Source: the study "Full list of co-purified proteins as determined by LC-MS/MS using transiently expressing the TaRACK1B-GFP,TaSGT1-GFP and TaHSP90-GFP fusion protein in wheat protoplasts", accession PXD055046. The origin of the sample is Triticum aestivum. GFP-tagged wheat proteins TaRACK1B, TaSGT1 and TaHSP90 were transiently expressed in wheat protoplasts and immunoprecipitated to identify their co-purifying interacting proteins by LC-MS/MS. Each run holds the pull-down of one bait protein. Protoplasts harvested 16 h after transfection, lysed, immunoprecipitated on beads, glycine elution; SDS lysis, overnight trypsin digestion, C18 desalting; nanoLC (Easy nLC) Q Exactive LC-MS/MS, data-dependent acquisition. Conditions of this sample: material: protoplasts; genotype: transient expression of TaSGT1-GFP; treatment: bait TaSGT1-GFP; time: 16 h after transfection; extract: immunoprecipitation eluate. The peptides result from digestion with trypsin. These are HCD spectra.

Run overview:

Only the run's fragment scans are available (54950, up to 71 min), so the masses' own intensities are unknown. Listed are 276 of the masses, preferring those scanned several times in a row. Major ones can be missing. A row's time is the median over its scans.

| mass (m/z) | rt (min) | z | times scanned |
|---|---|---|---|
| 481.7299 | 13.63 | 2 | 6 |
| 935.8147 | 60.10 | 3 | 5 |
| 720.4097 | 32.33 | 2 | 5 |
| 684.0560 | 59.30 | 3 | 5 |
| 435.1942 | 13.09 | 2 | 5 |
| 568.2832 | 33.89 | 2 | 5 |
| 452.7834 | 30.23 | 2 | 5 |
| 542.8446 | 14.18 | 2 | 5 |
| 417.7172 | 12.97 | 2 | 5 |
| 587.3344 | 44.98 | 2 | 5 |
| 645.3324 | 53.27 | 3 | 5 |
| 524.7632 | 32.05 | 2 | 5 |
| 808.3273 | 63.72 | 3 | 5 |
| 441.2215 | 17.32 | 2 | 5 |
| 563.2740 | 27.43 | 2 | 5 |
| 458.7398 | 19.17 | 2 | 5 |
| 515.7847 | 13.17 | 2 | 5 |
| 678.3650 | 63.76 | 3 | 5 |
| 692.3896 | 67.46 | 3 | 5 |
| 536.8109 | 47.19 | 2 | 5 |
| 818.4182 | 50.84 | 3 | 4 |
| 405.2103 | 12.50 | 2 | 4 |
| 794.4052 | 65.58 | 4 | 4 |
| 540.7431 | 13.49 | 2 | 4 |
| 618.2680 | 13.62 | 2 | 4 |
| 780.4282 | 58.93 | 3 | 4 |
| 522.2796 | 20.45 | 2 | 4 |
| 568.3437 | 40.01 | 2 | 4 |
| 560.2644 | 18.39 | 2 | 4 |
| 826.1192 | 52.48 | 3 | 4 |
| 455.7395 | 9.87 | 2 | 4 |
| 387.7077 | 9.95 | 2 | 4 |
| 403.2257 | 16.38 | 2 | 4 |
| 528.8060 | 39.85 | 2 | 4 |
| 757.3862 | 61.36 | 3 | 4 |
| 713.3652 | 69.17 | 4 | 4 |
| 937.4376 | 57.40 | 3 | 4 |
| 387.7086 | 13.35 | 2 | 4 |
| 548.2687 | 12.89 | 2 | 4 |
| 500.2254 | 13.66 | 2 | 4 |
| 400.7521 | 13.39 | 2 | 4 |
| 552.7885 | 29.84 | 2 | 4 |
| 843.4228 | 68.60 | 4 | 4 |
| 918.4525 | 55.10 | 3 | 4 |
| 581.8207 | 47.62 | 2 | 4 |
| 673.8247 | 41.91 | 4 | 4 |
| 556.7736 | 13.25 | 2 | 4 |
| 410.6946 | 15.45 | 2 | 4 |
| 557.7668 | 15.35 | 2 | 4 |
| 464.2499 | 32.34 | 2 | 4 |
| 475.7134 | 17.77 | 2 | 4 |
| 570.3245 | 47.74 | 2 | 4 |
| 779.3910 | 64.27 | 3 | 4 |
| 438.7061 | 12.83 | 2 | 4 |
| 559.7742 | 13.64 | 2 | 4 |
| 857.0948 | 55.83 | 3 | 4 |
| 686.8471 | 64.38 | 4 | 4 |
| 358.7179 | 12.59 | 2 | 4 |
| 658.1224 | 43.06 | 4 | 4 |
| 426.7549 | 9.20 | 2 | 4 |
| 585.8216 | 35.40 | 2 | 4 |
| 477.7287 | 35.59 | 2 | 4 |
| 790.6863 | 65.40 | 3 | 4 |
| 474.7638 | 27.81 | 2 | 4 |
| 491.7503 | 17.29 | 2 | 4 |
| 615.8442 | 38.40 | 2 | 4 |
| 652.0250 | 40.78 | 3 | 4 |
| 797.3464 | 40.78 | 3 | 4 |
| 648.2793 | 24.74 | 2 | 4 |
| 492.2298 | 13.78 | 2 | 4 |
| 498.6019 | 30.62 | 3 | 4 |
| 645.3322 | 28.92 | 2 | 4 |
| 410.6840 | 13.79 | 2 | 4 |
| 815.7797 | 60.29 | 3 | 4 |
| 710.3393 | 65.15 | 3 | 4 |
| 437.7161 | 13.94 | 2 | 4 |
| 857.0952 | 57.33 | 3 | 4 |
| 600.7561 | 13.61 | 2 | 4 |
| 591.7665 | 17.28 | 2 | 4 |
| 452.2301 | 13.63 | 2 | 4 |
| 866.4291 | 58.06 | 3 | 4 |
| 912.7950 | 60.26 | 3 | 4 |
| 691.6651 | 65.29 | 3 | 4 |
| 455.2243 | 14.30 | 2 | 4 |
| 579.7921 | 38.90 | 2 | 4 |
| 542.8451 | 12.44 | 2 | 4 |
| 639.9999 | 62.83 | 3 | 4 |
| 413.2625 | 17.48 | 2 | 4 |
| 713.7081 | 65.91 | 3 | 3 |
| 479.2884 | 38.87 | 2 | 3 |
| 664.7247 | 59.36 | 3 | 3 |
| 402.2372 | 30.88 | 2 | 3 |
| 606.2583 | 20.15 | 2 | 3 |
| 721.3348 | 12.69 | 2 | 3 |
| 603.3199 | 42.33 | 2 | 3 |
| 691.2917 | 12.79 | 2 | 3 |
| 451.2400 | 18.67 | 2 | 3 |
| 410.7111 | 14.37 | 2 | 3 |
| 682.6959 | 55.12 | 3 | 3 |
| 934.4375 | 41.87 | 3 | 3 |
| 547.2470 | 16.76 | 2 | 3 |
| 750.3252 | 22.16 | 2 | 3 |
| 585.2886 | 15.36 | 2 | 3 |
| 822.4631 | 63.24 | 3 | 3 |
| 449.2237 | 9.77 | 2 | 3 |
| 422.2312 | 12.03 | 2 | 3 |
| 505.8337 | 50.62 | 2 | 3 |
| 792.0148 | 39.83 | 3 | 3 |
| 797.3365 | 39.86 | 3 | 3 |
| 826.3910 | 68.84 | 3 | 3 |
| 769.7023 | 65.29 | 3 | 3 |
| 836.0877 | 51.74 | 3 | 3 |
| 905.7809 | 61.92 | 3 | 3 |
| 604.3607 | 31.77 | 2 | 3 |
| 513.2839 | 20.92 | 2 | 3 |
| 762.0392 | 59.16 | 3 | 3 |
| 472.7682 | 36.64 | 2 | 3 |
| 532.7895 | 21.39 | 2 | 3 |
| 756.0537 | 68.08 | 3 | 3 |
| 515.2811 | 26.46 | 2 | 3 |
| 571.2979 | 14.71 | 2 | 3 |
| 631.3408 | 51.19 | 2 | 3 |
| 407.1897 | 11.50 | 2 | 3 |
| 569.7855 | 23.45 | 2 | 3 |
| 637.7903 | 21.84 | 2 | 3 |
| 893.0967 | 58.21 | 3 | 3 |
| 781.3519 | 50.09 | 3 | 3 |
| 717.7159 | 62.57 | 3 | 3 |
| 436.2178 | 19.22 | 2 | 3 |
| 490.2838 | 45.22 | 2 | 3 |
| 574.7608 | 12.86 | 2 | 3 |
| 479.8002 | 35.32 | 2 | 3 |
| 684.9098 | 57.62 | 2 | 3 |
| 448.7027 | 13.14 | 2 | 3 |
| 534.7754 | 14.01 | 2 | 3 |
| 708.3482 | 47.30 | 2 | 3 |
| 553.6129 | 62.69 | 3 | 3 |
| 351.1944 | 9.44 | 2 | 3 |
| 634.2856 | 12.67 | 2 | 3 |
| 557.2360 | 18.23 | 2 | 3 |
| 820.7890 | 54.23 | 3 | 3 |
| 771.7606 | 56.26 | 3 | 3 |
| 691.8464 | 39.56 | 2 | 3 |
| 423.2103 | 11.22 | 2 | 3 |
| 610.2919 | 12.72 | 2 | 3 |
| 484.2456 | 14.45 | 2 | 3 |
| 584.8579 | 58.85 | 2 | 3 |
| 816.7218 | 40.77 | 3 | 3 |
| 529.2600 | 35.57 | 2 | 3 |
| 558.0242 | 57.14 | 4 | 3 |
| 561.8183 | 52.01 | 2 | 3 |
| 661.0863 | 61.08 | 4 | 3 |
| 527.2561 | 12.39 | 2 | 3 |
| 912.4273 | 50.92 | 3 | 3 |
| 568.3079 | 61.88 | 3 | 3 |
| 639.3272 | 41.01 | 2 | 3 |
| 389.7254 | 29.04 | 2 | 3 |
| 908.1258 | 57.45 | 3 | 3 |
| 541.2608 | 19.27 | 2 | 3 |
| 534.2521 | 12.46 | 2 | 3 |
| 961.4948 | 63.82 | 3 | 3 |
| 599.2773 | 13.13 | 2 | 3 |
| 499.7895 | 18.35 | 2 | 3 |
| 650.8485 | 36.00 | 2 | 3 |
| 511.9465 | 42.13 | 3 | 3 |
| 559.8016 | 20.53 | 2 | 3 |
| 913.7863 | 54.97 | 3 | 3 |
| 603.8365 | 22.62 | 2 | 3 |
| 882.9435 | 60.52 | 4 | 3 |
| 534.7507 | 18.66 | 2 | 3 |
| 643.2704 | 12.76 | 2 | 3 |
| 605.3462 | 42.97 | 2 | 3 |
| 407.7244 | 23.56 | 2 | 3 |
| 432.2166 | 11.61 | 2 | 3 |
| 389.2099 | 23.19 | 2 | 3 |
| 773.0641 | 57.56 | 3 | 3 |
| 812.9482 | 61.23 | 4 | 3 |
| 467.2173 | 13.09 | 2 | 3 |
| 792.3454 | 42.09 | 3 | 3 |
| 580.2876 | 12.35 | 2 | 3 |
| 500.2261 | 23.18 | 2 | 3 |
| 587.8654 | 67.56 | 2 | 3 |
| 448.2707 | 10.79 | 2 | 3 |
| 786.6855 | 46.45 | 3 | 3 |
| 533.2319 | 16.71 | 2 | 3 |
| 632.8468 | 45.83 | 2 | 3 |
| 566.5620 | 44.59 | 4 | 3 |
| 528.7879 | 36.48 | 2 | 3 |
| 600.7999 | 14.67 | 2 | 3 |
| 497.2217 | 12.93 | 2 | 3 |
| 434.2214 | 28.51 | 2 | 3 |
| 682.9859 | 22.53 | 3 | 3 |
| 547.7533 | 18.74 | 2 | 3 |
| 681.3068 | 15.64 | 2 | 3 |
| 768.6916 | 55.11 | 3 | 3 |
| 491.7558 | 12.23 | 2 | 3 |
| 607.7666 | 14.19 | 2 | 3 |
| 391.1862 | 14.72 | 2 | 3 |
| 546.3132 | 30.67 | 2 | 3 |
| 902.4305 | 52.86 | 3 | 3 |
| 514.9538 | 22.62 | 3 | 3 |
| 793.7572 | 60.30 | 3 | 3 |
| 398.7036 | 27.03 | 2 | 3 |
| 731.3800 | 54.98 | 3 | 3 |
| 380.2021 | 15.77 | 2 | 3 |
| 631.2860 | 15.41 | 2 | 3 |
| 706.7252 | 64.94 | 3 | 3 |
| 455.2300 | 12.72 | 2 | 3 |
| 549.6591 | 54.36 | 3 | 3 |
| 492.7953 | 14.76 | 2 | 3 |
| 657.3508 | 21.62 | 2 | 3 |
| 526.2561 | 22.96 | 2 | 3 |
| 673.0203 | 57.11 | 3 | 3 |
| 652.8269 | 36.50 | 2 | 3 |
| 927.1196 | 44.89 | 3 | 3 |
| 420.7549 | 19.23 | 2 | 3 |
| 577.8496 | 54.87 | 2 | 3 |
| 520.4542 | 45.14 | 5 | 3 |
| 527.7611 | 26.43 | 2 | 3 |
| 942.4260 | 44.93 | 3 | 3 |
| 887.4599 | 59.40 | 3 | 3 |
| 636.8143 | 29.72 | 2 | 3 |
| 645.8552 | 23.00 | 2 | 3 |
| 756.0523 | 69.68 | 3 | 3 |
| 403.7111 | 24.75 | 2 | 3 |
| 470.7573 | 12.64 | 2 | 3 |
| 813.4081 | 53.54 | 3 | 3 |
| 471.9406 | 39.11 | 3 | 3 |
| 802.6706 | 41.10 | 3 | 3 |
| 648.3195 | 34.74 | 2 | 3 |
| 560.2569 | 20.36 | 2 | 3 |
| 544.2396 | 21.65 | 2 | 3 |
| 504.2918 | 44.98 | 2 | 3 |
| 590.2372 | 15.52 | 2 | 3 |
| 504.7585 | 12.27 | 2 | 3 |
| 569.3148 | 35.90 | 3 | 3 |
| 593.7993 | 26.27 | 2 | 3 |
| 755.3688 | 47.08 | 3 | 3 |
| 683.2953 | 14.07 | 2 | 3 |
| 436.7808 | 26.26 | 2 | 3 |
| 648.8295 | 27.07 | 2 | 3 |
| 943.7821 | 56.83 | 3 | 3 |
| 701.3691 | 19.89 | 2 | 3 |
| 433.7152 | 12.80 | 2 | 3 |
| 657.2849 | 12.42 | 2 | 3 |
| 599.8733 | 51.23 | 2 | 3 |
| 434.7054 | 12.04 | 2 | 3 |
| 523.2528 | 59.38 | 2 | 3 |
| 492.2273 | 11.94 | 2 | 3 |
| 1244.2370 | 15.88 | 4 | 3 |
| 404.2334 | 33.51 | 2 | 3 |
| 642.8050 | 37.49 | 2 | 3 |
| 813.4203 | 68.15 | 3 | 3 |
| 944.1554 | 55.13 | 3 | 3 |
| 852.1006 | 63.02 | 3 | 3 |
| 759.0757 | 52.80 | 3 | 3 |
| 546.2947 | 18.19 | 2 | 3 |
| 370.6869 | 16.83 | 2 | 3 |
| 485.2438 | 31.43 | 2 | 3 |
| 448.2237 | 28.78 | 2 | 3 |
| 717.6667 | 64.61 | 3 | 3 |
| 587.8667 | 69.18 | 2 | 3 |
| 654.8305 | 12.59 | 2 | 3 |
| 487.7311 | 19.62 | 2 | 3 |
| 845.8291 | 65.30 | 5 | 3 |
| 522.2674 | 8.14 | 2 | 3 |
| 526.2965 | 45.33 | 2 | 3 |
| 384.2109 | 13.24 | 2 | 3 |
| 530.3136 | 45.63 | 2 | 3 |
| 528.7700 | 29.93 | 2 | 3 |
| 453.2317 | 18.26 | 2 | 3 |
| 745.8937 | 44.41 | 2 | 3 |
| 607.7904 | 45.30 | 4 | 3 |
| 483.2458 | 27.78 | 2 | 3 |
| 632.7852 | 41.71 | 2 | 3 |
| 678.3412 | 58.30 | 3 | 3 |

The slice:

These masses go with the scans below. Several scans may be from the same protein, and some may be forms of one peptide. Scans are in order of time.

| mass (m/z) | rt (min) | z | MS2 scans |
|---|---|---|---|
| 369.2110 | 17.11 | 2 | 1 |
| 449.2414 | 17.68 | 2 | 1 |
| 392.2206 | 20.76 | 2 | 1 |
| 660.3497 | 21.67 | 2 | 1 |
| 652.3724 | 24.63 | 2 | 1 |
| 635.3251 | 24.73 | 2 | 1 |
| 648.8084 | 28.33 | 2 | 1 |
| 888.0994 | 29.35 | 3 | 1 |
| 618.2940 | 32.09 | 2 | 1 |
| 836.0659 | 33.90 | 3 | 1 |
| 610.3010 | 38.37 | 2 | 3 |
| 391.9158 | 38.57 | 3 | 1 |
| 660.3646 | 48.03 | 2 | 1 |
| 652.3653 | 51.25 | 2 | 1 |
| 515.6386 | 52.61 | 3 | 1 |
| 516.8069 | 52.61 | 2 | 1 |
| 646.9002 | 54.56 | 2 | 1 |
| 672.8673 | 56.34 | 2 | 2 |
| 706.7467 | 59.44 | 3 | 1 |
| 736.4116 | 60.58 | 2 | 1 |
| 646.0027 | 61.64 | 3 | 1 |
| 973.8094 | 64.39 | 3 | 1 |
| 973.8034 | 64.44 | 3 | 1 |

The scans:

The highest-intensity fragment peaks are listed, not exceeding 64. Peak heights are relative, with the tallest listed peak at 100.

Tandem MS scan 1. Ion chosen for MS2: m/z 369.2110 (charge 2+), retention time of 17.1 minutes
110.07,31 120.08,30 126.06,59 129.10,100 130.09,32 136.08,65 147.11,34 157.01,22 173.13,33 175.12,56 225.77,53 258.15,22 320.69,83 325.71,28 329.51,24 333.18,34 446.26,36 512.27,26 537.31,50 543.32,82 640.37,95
Annotation: no ion series assigned
Sequence: no confident match

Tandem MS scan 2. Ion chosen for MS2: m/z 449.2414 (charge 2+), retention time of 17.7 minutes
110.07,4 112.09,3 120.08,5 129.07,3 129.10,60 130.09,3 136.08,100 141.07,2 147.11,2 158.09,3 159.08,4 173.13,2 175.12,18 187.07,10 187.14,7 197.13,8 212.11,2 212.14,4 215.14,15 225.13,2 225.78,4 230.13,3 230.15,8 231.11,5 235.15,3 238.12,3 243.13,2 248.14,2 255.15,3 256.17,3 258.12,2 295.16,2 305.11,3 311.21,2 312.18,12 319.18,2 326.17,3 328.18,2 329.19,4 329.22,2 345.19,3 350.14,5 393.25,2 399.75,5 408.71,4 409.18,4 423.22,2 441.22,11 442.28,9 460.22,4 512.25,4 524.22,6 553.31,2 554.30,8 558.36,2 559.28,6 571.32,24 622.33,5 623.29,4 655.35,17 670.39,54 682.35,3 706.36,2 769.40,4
Annotation: no ion series assigned
Sequence: none found

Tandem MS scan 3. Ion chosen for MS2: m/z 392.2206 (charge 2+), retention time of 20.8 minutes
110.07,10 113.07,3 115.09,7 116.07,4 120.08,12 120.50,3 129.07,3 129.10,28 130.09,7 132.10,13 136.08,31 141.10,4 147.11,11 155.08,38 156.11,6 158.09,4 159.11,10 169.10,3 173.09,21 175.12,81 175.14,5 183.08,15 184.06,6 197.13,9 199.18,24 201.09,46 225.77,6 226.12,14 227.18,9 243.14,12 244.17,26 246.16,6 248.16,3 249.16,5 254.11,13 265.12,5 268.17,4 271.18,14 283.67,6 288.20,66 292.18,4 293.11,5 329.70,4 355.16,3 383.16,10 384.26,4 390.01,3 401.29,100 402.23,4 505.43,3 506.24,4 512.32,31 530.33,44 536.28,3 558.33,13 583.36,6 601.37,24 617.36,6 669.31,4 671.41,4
Annotation:
mz,ion
175.12,y1+
288.20,y2+
401.29,y3+
530.33,y4+
601.37,y5+
183.08,b2+
254.11,b3+
383.16,b4+
158.09,y1-NH3+
271.18,y2-NH3+
384.26,y3-NH3+
512.32,y4-H2O+
583.36,y5-H2O+
292.18,y5-H2O++
155.08,a2+
226.12,a3+
355.16,a4+
173.09,internal AE-CO
199.18,internal LI-CO
201.09,internal AE
227.18,internal LI
243.14,internal EL
Sequence: (pyro)-QAAELIR
Reliability: 0.85
Alternatives: none close
Source protein: Exocyst subunit Exo70 family protein (LOC123040073, A0A3B6BXQ4)

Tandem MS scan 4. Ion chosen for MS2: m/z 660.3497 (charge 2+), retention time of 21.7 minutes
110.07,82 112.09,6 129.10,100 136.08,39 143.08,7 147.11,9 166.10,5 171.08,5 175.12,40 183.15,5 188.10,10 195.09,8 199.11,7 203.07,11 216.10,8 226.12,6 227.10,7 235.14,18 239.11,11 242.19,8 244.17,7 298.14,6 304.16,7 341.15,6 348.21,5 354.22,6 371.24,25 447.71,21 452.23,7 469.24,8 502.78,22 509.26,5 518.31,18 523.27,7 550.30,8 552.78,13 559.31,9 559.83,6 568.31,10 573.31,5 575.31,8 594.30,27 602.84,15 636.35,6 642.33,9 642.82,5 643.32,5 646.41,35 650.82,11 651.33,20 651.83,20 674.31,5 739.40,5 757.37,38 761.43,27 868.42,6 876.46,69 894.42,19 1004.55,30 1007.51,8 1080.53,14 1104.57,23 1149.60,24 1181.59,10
Annotation:
mz,ion
175.12,y1+
371.24,y3+
518.31,y4+
646.41,y5+
761.43,y6+
876.46,y7+
1004.55,y8+
502.78,y8++
602.84,y10++
203.07,b2+
674.31,b6+
354.22,y3-NH3+
298.14,b3-H2O+
651.83,parent-NH3++
112.09,Imm-R-NH3
Sequence: DSLKDDKFPVR
Reliability: 0.99
Alternatives: none close
Source protein: TOG domain-containing protein (LOC123090898, A0A3B6ILK9)

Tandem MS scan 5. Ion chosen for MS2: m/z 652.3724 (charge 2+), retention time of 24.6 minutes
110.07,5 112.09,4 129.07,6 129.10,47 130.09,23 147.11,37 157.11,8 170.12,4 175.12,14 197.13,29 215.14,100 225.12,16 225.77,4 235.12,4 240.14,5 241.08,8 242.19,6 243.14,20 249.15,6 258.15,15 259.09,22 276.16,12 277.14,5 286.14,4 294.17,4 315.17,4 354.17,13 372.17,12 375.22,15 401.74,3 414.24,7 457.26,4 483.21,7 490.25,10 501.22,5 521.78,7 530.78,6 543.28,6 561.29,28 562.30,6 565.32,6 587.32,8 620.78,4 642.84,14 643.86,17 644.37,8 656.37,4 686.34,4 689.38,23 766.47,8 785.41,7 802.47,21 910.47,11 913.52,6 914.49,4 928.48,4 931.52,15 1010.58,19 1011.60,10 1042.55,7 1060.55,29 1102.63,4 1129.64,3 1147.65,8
Annotation:
mz,ion
175.12,y1+
766.47,y8+
913.52,y9+
457.26,y9++
1010.58,y10+
1147.65,y11+
294.17,b2+
1129.64,b11+
565.32,b11++
157.11,y1-H2O+
375.22,y8-NH3++
276.16,b2-H2O+
277.14,b2-NH3+
643.86,parent-NH3++
110.07,Imm-H
112.09,Imm-R-NH3
Sequence: RHPFPGPGLAVR
Reliability: 0.90
Alternatives: none close
Source protein: GMP synthase [glutamine-hydrolyzing] (LOC123131774, A0A3B6NKJ1)
Looks chimeric with: EIEELKADVEK, charge 2, m/z 651.84; its peaks: y1+ 147.11, b2+ 243.14, y4+ 490.25, b4+ 501.22, y6+ 689.38, y7+ 802.47, y8+ 931.52, y9+ 1060.55

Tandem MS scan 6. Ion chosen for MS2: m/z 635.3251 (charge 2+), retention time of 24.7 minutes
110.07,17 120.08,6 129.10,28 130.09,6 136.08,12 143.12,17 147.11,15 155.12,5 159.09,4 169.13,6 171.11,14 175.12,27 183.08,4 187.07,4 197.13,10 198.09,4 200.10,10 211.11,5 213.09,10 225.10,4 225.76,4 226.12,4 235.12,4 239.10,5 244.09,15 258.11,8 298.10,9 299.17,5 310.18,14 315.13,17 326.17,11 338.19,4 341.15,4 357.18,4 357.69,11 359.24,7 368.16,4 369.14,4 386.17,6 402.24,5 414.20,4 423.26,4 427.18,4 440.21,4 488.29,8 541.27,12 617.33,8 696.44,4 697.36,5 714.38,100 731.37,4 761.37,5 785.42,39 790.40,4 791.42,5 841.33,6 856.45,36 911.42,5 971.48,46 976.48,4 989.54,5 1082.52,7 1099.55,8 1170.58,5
Annotation:
mz,ion
175.12,y1+
359.24,y3+
488.29,y4+
617.33,y5+
714.38,y6+
357.69,y6++
785.42,y7+
856.45,y8+
971.48,y9+
1099.55,y10+
1170.58,y11+
171.11,b2+
299.17,b3+
414.20,b4+
911.42,b9+
697.36,y6-NH3+
1082.52,y10-NH3+
541.27,y10-H2O++
143.12,a2+
187.07,internal DA
200.10,internal AQ
244.09,internal QD
258.11,internal DAA
315.13,internal AQD
386.17,internal AQDA
427.18,internal APEE
Sequence: VAQDAAPEEALR
Reliability: 0.99
Alternatives: none close
Source protein: TOG domain-containing protein (LOC123090898, A0A3B6ILK9)

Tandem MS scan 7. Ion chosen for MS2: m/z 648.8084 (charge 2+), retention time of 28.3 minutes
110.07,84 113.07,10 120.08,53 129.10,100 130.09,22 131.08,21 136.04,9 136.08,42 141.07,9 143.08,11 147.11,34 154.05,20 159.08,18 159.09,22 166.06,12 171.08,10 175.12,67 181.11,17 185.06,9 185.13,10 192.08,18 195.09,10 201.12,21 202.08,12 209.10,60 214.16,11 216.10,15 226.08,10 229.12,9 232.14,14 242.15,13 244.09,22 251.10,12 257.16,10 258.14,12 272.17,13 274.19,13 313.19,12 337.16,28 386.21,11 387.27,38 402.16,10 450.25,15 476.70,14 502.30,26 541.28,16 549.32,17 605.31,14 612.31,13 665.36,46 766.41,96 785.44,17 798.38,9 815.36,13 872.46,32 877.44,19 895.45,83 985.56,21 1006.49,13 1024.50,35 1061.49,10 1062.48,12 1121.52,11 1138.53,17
Annotation:
mz,ion
175.12,y1+
274.19,y2+
387.27,y3+
502.30,y4+
665.36,y5+
766.41,y6+
895.45,y7+
1024.50,y8+
1138.53,y9+
159.08,b2+
402.16,b4+
257.16,y2-NH3+
877.44,y7-H2O+
1006.49,y8-H2O+
1121.52,y9-NH3+
141.07,b2-H2O+
131.08,a2+
136.08,Imm-Y
Sequence: ASNEETYDLVR
Reliability: 0.99
Alternatives: none close
Source protein: TOG domain-containing protein (LOC123090898, A0A3B6ILK9)
Looks chimeric with: AHQLVM(ox)EGFNWAHEQK, charge 3, m/z 647.64; its peaks: y1+ 147.11, b2+ 209.10, b3+ 337.16, b4+ 450.25, y4+ 541.28, b5+ 549.32, y5+ 612.31

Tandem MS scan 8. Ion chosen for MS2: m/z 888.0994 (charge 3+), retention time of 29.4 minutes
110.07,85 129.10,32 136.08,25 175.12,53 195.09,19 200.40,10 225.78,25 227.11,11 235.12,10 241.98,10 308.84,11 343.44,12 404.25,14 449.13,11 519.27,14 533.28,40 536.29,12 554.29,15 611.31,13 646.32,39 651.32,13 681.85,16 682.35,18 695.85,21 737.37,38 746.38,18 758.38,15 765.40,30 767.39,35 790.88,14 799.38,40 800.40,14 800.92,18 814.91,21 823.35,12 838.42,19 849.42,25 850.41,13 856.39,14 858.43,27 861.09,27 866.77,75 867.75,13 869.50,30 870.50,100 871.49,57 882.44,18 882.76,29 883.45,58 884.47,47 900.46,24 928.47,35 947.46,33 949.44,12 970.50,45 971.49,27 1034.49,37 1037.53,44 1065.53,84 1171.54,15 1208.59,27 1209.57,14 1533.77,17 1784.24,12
Annotation:
mz,ion
175.12,y1+
850.41,y7+
947.46,y8+
1034.49,y9+
1171.54,y10+
799.38,y14++
949.44,y16++
765.40,b6+
928.47,b7+
1065.53,b8+
533.28,b8++
646.32,b10++
695.85,b11++
746.38,b12++
814.91,b13++
858.43,b14++
970.50,y9-CH4SO+
1533.77,y14-CH4SO+
767.39,y14-CH4SO++
790.88,y14-NH3++
737.37,b12-H2O++
849.42,b14-H2O++
1037.53,a8+
866.77,parent-CH4SO+++
882.44,parent-NH3+++
235.12,internal HP
110.07,Imm-H
136.08,Imm-Y
Sequence: RFYGLQYHPEVTHSPQGM(ox)ETLR
Reliability: 0.90
Alternatives: none close
Source protein: GMP synthase [glutamine-hydrolyzing] (LOC123131774, A0A3B6NKJ1)

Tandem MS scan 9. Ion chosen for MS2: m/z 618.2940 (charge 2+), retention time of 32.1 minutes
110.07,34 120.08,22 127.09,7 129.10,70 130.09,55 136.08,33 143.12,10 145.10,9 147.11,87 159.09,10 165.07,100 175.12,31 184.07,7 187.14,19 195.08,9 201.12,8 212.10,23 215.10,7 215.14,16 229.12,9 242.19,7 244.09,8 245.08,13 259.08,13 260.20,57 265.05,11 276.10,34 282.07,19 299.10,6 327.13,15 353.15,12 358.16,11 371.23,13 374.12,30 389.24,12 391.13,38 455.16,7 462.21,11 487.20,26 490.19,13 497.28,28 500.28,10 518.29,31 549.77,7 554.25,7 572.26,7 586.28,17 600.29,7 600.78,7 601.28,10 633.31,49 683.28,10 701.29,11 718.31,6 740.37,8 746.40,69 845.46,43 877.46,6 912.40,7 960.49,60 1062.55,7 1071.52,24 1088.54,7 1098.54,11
Annotation:
mz,ion
147.11,y1+
260.20,y2+
389.24,y3+
518.29,y4+
633.31,y5+
746.40,y6+
845.46,y7+
960.49,y8+
1088.54,y9+
276.10,b2+
391.13,b3+
718.31,b6+
129.10,y1-H2O+
130.09,y1-NH3+
242.19,y2-H2O+
371.23,y3-H2O+
500.28,y4-H2O+
1071.52,y9-NH3+
212.10,b2-CH4SO+
259.08,b2-NH3+
327.13,b3-CH4SO+
912.40,b8-CH4SO+
201.12,internal LD-CO
215.10,internal DV
229.12,internal LD
244.09,internal QD
245.08,internal DE
358.16,internal LDE
374.12,internal DEE
487.20,internal LDEE
Sequence: M(ox)QDVLDEEIK
Reliability: 0.99
Alternatives: none close
Source protein: GMP synthase [glutamine-hydrolyzing] (LOC123131774, A0A3B6NKJ1)

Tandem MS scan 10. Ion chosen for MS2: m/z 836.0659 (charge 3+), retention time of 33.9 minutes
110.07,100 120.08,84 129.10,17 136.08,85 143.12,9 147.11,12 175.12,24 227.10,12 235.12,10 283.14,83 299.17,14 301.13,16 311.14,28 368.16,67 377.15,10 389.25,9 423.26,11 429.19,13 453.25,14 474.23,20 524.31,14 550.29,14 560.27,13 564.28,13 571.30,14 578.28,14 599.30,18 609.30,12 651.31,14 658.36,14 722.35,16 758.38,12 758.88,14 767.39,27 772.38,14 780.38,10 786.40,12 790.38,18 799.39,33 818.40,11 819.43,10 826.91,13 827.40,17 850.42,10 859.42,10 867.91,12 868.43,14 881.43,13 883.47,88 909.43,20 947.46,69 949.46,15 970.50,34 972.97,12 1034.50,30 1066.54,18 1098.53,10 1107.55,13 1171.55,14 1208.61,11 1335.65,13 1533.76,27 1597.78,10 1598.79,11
Compared with scan 8, this peptide measures about 156.10 Da lighter. Recurring here: scan 8's y1+, y7+, y8+, y9+, y10+, y14++ and y16++. Moved by the same mass, divided by the ion's charge: scan 8's b6+ to 609.30 (b5+ here), b8+ to 909.43 (b7+ here), b14++ to 780.38 (b13++ here).
Annotation:
mz,ion
175.12,y1+
389.25,y3+
722.35,y6+
850.42,y7+
947.46,y8+
474.23,y8++
1034.50,y9+
1171.55,y10+
1597.78,y14+
799.39,y14++
867.91,y15++
949.46,y16++
1098.53,y19++
311.14,b2+
368.16,b3+
609.30,b5+
909.43,b7+
1335.65,b11+
780.38,b13++
658.36,y6-CH4SO+
883.47,y8-CH4SO+
970.50,y9-CH4SO+
1208.61,y11-CH4SO+
767.39,y14-CH4SO++
790.38,y14-H2O++
1066.54,y19-CH4SO++
283.14,a2+
881.43,a7+
227.10,internal PE
235.12,internal HP
299.17,internal GLQ
301.13,internal YH
429.19,internal QYH
564.28,internal PEVTH
651.31,internal PEVTHS
110.07,Imm-H
120.08,Imm-F
136.08,Imm-Y
1598.79,y14+ M+1
Sequence: FYGLQYHPEVTHSPQGM(ox)ETLR
Reliability: 0.99
Alternatives: none close
Source protein: GMP synthase [glutamine-hydrolyzing] (LOC123131774, A0A3B6NKJ1)

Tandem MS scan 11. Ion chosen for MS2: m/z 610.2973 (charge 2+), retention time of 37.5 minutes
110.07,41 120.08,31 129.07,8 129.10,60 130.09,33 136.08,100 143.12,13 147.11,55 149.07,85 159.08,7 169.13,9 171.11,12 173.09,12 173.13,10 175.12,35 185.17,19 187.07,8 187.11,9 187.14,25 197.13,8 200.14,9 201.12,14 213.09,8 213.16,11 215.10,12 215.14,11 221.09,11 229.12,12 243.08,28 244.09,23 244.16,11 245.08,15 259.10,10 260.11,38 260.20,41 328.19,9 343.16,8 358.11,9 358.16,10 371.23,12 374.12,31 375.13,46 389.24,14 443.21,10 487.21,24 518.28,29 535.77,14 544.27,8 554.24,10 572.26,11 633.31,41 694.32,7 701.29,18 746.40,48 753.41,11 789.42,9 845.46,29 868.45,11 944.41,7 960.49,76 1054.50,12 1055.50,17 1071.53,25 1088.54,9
Relative to scan 9, the neutral mass is about 15.99 Da lighter. The peaks in common include scan 9's y2+, y3+, y4+, y5+, y6+, y7+, y8+ and y9+. Moved by the same mass: that scan's b2+ to 260.11, b3+ to 375.13.
Annotation:
mz,ion
147.11,y1+
260.20,y2+
389.24,y3+
518.28,y4+
633.31,y5+
746.40,y6+
845.46,y7+
960.49,y8+
1088.54,y9+
260.11,b2+
375.13,b3+
129.10,y1-H2O+
130.09,y1-NH3+
371.23,y3-H2O+
1071.53,y9-NH3+
535.77,y9-H2O++
243.08,b2-NH3+
358.11,b3-NH3+
328.19,internal DVL
343.16,internal QDV
374.12,internal DEE
443.21,internal DVLD
487.21,internal LDEE
Sequence: MQDVLDEEIK
Reliability: 0.99
Alternatives: none close
Source protein: GMP synthase [glutamine-hydrolyzing] (LOC123131774, A0A3B6NKJ1)

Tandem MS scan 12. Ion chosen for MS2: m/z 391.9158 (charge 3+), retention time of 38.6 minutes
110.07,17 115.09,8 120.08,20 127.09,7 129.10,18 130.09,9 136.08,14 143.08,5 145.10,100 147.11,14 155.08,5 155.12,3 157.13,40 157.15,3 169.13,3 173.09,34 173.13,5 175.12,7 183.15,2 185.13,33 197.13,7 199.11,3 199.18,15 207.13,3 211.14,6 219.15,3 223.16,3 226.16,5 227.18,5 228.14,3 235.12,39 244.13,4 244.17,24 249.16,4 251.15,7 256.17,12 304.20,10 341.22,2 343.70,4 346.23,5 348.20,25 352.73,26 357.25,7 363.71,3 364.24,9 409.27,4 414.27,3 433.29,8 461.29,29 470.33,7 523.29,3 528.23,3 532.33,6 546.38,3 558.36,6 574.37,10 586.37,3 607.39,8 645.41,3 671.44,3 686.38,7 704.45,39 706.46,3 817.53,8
Annotation:
mz,ion
147.11,y1+
244.17,y2+
357.25,y3+
470.33,y4+
607.39,y5+
304.20,y5++
704.45,y6+
352.73,y6++
817.53,y7+
409.27,y7++
173.09,b2+
244.13,b3+
129.10,y1-H2O+
130.09,y1-NH3+
226.16,y2-H2O+
155.08,b2-H2O+
145.10,a2+
115.09,internal AA-CO
143.08,internal AA
157.13,internal AI-CO
183.15,internal LP-CO
185.13,internal AI
199.18,internal IL-CO
207.13,internal PH-CO
211.14,internal LP
223.16,internal HI-CO
227.18,internal IL
235.12,internal PH
251.15,internal HI
256.17,internal AAI
348.20,internal LPH
364.24,internal HIL
461.29,internal ILPH
110.07,Imm-H
Sequence: TAAILPHILPK
Reliability: 0.99
Alternatives: none close
Source protein: TOG domain-containing protein (LOC123090898, A0A3B6ILK9)

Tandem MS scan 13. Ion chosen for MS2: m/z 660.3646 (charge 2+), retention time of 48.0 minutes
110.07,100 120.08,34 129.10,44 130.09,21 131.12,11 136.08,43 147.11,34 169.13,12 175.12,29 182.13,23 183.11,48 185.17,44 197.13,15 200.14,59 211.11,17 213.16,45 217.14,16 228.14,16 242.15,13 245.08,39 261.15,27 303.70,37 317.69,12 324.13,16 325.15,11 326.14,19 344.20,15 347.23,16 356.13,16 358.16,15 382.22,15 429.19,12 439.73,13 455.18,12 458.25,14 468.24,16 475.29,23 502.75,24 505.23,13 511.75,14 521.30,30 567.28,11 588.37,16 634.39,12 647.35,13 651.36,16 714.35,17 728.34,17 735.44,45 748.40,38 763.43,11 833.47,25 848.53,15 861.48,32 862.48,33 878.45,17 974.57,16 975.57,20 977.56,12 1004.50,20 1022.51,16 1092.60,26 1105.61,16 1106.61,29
Annotation:
mz,ion
147.11,y1+
347.23,y3+
475.29,y4+
588.37,y5+
735.44,y6+
848.53,y7+
977.56,y8+
1092.60,y9+
228.14,b2+
129.10,y1-H2O+
130.09,y1-NH3+
211.11,b2-NH3+
325.15,b3-H2O+
326.14,b3-NH3+
455.18,b4-NH3+
567.28,b5-H2O+
714.35,b6-H2O+
200.14,a2+
651.36,parent-H2O++
358.16,internal DEI
505.23,internal DEIF
120.08,Imm-F
Sequence: QVDEIFIQSIK
Reliability: 0.99
Alternatives: none close
Source protein: GMP synthase [glutamine-hydrolyzing] (LOC123131774, A0A3B6NKJ1)
Looks chimeric with: LVMLLTNSASIR, charge 2, m/z 659.38; its peaks: y1+ 175.12, b2+ 213.16, b3+ 344.20, y6+ 647.35, y7+ 748.40, y8+ 861.48, y9+ 974.57, y10+ 1105.61

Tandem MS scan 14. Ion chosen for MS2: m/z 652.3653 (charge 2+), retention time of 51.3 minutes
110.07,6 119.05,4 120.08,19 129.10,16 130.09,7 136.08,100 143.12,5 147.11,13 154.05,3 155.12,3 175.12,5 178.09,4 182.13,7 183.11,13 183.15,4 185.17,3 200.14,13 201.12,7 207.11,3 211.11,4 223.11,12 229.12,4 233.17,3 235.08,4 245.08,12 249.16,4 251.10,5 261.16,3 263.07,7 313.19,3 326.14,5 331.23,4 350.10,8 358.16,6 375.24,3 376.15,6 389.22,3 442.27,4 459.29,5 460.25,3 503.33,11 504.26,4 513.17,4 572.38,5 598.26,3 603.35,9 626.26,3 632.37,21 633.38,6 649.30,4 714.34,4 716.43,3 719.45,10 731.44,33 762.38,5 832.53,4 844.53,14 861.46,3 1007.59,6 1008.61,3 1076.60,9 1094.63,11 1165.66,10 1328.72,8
Annotation:
mz,ion
147.11,y1+
331.23,y3+
459.29,y4+
572.38,y5+
719.45,y6+
832.53,y7+
1076.60,y9+
129.10,y1-H2O+
130.09,y1-NH3+
442.27,y4-NH3+
211.11,b2-NH3+
326.14,b3-NH3+
200.14,a2+
120.08,Imm-F
Sequence: QVDEIFIQAIK
Reliability: 0.99
Alternatives: none close
Source protein: a variant or close relative of GMP synthase [glutamine-hydrolyzing] (LOC123131774, A0A3B6NKJ1)
Looks chimeric with: YSM(ox)DLYASYIVESLRK, charge 3, m/z 651.99; its peaks: b2+ 251.10, y4+ 503.33, b4+ 513.17, y5+ 632.37, y6+ 731.44, y7+ 844.53, y8+ 1007.59, y9+ 1094.63, y10+ 1165.66, y11+ 1328.72

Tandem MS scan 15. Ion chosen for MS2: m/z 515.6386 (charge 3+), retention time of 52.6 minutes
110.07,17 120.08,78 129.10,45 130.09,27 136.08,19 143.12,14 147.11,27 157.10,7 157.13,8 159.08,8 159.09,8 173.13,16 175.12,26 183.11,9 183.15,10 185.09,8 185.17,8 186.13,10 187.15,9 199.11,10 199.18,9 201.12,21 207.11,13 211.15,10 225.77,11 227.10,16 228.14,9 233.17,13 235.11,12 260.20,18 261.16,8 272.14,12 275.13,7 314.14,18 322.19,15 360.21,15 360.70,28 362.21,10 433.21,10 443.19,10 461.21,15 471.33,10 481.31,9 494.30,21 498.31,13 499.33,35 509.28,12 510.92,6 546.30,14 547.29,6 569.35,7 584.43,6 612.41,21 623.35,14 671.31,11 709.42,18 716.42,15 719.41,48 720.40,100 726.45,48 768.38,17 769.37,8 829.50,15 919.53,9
Annotation:
mz,ion
147.11,y1+
260.20,y2+
494.30,y4+
623.35,y5+
720.40,y6+
360.70,y6++
499.33,b5+
612.41,b6+
726.45,b7+
129.10,y1-H2O+
130.09,y1-NH3+
481.31,b5-H2O+
709.42,b7-NH3+
471.33,a5+
173.13,internal SI-CO
183.11,internal SI-H2O
199.11,internal PE-CO
201.12,internal SI
207.11,internal SF-CO
227.10,internal PE
228.14,internal LN
233.17,internal FL-CO
235.11,internal SF
261.16,internal FL
314.14,internal PES
461.21,internal PESF
120.08,Imm-F
Sequence: KLGSILNVPESFLK
Reliability: 0.99
Alternatives: none close
Source protein: GMP synthase [glutamine-hydrolyzing] (LOC123131774, A0A3B6NKJ1)

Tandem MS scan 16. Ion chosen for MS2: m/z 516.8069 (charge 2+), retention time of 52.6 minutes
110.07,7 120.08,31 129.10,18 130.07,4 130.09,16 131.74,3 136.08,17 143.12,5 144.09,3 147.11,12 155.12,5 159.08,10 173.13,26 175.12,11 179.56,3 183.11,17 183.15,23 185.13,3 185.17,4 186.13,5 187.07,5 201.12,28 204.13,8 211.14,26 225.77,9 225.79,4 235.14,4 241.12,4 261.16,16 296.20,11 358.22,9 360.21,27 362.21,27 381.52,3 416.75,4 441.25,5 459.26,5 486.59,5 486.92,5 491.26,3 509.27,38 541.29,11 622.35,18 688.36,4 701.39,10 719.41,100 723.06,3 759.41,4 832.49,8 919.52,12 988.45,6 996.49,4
Annotation:
mz,ion
147.11,y1+
204.13,y2+
261.16,y3+
362.21,y4+
509.27,y5+
622.35,y6+
719.41,y7+
360.21,y7++
832.49,y8+
416.75,y8++
919.52,y9+
201.12,b2+
129.10,y1-H2O+
130.09,y1-NH3+
186.13,y2-H2O+
491.26,y5-H2O+
701.39,y7-H2O+
183.11,b2-H2O+
296.20,b3-H2O+
173.13,a2+
159.08,internal TG
183.15,internal LP-CO
211.14,internal LP
358.22,internal PLF
459.26,internal PLFT
120.08,Imm-F
Sequence: LSLPLFTGGK
Reliability: 0.99
Alternatives: none close
Source protein: Calmodulin-binding protein (LOC123132508, A0A3B6NND9)

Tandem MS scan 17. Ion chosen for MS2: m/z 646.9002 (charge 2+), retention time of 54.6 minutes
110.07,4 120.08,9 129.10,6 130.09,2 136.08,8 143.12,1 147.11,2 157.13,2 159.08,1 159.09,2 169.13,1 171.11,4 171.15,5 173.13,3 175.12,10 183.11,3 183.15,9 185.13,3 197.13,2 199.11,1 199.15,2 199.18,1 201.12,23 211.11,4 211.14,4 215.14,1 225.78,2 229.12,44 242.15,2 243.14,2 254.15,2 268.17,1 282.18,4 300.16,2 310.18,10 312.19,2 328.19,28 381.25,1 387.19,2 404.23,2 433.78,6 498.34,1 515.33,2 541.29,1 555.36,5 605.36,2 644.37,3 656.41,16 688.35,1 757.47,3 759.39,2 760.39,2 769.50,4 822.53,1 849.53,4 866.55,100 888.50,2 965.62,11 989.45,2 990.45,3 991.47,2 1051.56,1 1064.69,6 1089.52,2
Annotation:
mz,ion
175.12,y1+
498.34,y4+
555.36,y5+
656.41,y6+
769.50,y7+
866.55,y8+
433.78,y8++
965.62,y9+
1064.69,y10+
229.12,b2+
328.19,b3+
849.53,y8-NH3+
211.11,b2-H2O+
310.18,b3-H2O+
201.12,a2+
159.08,internal TG
169.13,internal VP-CO
171.15,internal VV-CO
183.15,internal PI-CO
197.13,internal VP
199.15,internal VV
211.14,internal PI
215.14,internal IT
268.17,internal GPL
381.25,internal GPLI
Sequence: EVVVPITGPLIR
Reliability: 0.99
Alternatives: none close
Source protein: TOG domain-containing protein (LOC123090898, A0A3B6ILK9)
Looks chimeric with: LGAYMLEGLVAR, charge 2, m/z 646.86; its peaks: b2+ 171.11, b3+ 242.15, y5+ 515.33, y6+ 644.37, y8+ 888.50, y9+ 1051.56

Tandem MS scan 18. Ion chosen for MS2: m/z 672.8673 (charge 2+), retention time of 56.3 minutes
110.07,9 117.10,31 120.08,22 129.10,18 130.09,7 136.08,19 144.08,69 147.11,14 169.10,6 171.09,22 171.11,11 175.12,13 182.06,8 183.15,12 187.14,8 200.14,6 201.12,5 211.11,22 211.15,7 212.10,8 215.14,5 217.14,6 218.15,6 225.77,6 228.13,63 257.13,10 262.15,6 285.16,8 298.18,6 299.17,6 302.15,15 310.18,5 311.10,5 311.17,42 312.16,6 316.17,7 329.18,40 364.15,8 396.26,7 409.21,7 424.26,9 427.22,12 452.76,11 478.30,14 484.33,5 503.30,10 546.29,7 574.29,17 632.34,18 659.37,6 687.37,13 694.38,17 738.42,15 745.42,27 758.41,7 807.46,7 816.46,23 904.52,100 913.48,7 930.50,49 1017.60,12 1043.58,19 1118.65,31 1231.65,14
Annotation:
mz,ion
175.12,y1+
262.15,y2+
503.30,y4+
632.34,y5+
745.42,y6+
816.46,y7+
930.50,y8+
1043.58,y9+
1231.65,y11+
171.11,b2+
302.15,b3+
913.48,y8-NH3+
299.17,internal LNA
311.17,internal QLS-H2O
329.18,internal QLS
Sequence: IGMLNALEQLSR
Reliability: 0.99
Alternatives: none close
Source protein: TOG domain-containing protein (LOC123090898, A0A3B6ILK9)

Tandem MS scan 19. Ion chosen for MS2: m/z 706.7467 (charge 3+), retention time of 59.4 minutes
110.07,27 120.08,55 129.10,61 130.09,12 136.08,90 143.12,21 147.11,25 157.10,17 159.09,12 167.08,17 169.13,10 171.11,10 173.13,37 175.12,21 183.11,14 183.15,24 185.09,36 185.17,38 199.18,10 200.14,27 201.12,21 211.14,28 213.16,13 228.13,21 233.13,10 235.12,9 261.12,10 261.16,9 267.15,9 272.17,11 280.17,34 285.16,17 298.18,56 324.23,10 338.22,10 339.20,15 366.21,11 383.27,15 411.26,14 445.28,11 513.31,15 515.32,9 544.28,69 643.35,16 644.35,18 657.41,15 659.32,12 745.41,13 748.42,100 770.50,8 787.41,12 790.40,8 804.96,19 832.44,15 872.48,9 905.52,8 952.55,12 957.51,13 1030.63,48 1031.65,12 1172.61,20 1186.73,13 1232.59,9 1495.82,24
Annotation:
mz,ion
175.12,y1+
544.28,y5+
659.32,y6+
787.41,y7+
957.51,y9+
1172.61,y11+
643.35,y12++
1495.82,y14+
748.42,y14++
804.96,y15++
213.16,b2+
185.17,a2+
280.17,internal LPS-H2O
298.18,internal LPS
324.23,internal IIP
411.26,internal LPSI
Sequence: VLPSIIPILSQGLKDPNASR
Reliability: 0.99
Alternatives: none close
Source protein: TOG domain-containing protein (LOC123090898, A0A3B6ILK9)

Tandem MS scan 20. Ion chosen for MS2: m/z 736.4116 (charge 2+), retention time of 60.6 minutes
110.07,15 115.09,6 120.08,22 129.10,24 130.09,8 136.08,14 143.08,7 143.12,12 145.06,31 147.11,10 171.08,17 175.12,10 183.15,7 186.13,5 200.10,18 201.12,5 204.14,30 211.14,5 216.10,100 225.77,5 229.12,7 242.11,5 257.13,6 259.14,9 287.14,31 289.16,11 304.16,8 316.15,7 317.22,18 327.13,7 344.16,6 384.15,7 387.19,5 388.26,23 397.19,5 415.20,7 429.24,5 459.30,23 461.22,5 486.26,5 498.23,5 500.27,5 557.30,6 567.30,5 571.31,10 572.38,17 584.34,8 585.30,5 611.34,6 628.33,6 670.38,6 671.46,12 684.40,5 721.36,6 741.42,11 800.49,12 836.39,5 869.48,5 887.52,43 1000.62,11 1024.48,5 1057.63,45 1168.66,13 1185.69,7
Annotation:
mz,ion
147.11,y1+
204.14,y2+
317.22,y3+
388.26,y4+
459.30,y5+
572.38,y6+
671.46,y7+
800.49,y8+
887.52,y9+
1000.62,y10+
1057.63,y11+
1185.69,y12+
145.06,b2+
216.10,b3+
287.14,b4+
415.20,b5+
585.30,b7+
129.10,y1-H2O+
130.09,y1-NH3+
186.13,y2-H2O+
1168.66,y12-NH3+
584.34,y12-H2O++
397.19,b5-H2O+
567.30,b7-H2O+
259.14,a4+
115.09,internal AA-CO
143.08,internal AA
200.10,internal AQ
201.12,internal LS
229.12,internal EV
257.13,internal AQG
316.15,internal SEV
429.24,internal LSEV
Sequence: SGAAQGLSEVLAALGK
Reliability: 0.99
Alternatives: none close
Source protein: TOG domain-containing protein (LOC123090898, A0A3B6ILK9)

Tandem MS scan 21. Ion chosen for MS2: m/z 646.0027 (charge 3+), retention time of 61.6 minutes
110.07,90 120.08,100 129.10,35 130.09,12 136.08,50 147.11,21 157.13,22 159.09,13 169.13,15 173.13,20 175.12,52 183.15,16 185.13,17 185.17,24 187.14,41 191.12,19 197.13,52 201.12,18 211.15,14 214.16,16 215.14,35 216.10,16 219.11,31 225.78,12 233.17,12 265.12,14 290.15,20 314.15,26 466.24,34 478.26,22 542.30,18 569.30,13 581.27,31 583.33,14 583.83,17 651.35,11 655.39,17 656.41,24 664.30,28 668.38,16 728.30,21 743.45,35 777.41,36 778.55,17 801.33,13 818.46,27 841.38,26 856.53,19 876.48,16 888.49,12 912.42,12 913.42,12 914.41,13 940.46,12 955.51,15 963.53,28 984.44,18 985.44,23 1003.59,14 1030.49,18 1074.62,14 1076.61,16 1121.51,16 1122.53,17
Annotation:
mz,ion
175.12,y1+
466.24,y4+
581.27,y5+
728.30,y6+
841.38,y7+
940.46,y8+
185.13,b2+
569.30,b6+
668.38,b7+
664.30,y6-CH4SO+
651.35,b7-NH3+
157.13,a2+
314.15,internal NAQ
120.08,Imm-F
Sequence: LANAQAVLSQVLM(ox)N(deam)GSFR
Reliability: 0.99
Alternatives: none close
Source protein: TOG domain-containing protein (LOC123090898, A0A3B6ILK9)

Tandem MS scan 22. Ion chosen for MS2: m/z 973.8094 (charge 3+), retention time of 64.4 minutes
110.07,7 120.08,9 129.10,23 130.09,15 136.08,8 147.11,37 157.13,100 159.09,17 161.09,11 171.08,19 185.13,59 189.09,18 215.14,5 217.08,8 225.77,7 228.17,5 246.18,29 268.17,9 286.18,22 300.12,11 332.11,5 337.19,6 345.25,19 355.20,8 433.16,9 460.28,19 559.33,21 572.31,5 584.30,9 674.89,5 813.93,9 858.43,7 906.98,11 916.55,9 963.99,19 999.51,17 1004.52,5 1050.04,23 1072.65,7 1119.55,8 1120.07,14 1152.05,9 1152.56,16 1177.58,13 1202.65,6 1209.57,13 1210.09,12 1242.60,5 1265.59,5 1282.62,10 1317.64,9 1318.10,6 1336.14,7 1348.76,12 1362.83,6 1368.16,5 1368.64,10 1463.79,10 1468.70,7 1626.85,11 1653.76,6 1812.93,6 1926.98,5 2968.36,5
Annotation:
mz,ion
147.11,y1+
246.18,y2+
345.25,y3+
460.28,y4+
916.55,y8+
1072.65,y9+
1348.76,y11+
674.89,y11++
1463.79,y12+
1626.85,y13+
813.93,y13++
1812.93,y14+
906.98,y14++
1926.98,y15+
963.99,y15++
999.51,y16++
1050.04,y17++
1152.05,y19++
1209.57,y20++
1317.64,y22++
1368.16,y23++
185.13,b2+
286.18,b3+
129.10,y1-H2O+
130.09,y1-NH3+
228.17,y2-H2O+
1120.07,y19-CH4SO++
1177.58,y20-CH4SO++
1265.59,y21-NH3++
1336.14,y23-CH4SO++
268.17,b3-H2O+
355.20,b4-H2O+
157.13,a2+
161.09,internal TS-CO
171.08,internal TS-H2O
189.09,internal TS
215.14,internal IT
217.08,internal SE
332.11,internal SED
433.16,internal TSED
572.31,internal PFLVD
120.08,Imm-F
136.08,Imm-Y
159.09,Imm-W
1152.56,y19++ M+1
Sequence: AITSEDGM(ox)TANWYDFERPFLVDVVK
Reliability: 0.90
Alternatives: none close
Source protein: GMP synthase [glutamine-hydrolyzing] (LOC123131774, A0A3B6NKJ1)

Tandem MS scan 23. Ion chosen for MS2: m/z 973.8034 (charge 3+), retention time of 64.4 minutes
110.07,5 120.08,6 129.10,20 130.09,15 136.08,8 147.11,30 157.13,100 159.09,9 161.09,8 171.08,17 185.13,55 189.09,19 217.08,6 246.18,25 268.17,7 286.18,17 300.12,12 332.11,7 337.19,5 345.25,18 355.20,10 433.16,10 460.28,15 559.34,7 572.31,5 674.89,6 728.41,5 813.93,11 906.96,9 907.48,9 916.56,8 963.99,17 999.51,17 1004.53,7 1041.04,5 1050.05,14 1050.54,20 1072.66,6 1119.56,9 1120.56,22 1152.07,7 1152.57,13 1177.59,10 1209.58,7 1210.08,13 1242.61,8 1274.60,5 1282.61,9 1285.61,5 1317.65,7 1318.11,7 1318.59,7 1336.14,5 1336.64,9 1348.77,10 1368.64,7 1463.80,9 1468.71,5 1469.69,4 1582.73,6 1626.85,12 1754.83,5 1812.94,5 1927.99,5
The same precursor as scan 22 and at about the same time. Shared peaks include that scan's y13+, y13++, y14+, y15++, y16++, y17++, y19++ and y20++.
Annotation:
mz,ion
147.11,y1+
246.18,y2+
345.25,y3+
460.28,y4+
916.56,y8+
1072.66,y9+
1348.77,y11+
674.89,y11++
1463.80,y12+
1626.85,y13+
813.93,y13++
1812.94,y14+
963.99,y15++
999.51,y16++
1050.05,y17++
1152.07,y19++
1209.58,y20++
185.13,b2+
286.18,b3+
129.10,y1-H2O+
130.09,y1-NH3+
1041.04,y17-H2O++
1177.59,y20-CH4SO++
268.17,b3-H2O+
355.20,b4-H2O+
157.13,a2+
161.09,internal TS-CO
171.08,internal TS-H2O
189.09,internal TS
217.08,internal SE
332.11,internal SED
433.16,internal TSED
572.31,internal PFLVD
120.08,Imm-F
136.08,Imm-Y
159.09,Imm-W
1050.54,y17++ M+1
1152.57,y19++ M+1
1210.08,y20++ M+1
Sequence: AITSEDGM(ox)TANWYDFERPFLVDVVK
Reliability: 0.99
Alternatives: none close
Source protein: GMP synthase [glutamine-hydrolyzing] (LOC123131774, A0A3B6NKJ1)

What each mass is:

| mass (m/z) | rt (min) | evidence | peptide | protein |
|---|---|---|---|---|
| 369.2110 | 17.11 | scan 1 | unknown | - |
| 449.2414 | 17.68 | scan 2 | unknown | - |
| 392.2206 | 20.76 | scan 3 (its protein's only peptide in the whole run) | (pyro)-QAAELIR | Exocyst subunit Exo70 family protein (A0A3B6BXQ4) (rests on one peptide) |
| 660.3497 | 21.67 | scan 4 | DSLKDDKFPVR | TOG domain-containing protein (A0A3B6ILK9) |
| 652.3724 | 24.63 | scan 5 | RHPFPGPGLAVR | GMP synthase [glutamine-hydrolyzing] (A0A3B6NKJ1) |
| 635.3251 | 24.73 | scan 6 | VAQDAAPEEALR | TOG domain-containing protein (A0A3B6ILK9) |
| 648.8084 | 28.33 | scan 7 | ASNEETYDLVR | TOG domain-containing protein (A0A3B6ILK9) |
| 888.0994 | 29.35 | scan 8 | RFYGLQYHPEVTHSPQGM(ox)ETLR | GMP synthase [glutamine-hydrolyzing] (A0A3B6NKJ1) |
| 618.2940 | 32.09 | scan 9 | M(ox)QDVLDEEIK | GMP synthase [glutamine-hydrolyzing] (A0A3B6NKJ1) |
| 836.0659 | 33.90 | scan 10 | FYGLQYHPEVTHSPQGM(ox)ETLR | GMP synthase [glutamine-hydrolyzing] (A0A3B6NKJ1) |
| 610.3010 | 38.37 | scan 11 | MQDVLDEEIK | GMP synthase [glutamine-hydrolyzing] (A0A3B6NKJ1) |
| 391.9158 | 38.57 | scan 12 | TAAILPHILPK | TOG domain-containing protein (A0A3B6ILK9) |
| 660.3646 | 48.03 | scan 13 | QVDEIFIQSIK | GMP synthase [glutamine-hydrolyzing] (A0A3B6NKJ1) |
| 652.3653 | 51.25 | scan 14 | QVDEIFIQAIK | a variant or close relative of GMP synthase [glutamine-hydrolyzing] (A0A3B6NKJ1) |
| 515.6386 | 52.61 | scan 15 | KLGSILNVPESFLK | GMP synthase [glutamine-hydrolyzing] (A0A3B6NKJ1) |
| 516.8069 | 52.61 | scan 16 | LSLPLFTGGK | Calmodulin-binding protein (A0A3B6NND9) |
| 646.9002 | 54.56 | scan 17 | EVVVPITGPLIR | TOG domain-containing protein (A0A3B6ILK9) |
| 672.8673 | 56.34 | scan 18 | IGMLNALEQLSR | TOG domain-containing protein (A0A3B6ILK9) |
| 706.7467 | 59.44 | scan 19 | VLPSIIPILSQGLKDPNASR | TOG domain-containing protein (A0A3B6ILK9) |
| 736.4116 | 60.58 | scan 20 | SGAAQGLSEVLAALGK | TOG domain-containing protein (A0A3B6ILK9) |
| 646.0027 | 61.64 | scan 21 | LANAQAVLSQVLM(ox)N(deam)GSFR | TOG domain-containing protein (A0A3B6ILK9) |
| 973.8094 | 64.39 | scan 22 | AITSEDGM(ox)TANWYDFERPFLVDVVK | GMP synthase [glutamine-hydrolyzing] (A0A3B6NKJ1) |
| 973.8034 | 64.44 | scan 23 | AITSEDGM(ox)TANWYDFERPFLVDVVK | GMP synthase [glutamine-hydrolyzing] (A0A3B6NKJ1) |

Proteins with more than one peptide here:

- Scans 4, 6, 7, 12, 17, 18, 19, 20 and 21: 9 peptides of TOG domain-containing protein (LOC123090898, A0A3B6ILK9). These scans cover residues 2-13, 136-153, 352-363, 1261-1271, 1670-1685, 1914-1933, 2027-2037, 2261-2272 and 2473-2483 of its 2621 residues.
- Scans 5, 8, 9, 10, 11, 13, 14, 15, 22 and 23: 8 peptides of GMP synthase [glutamine-hydrolyzing] (LOC123131774, A0A3B6NKJ1) or of its close relatives.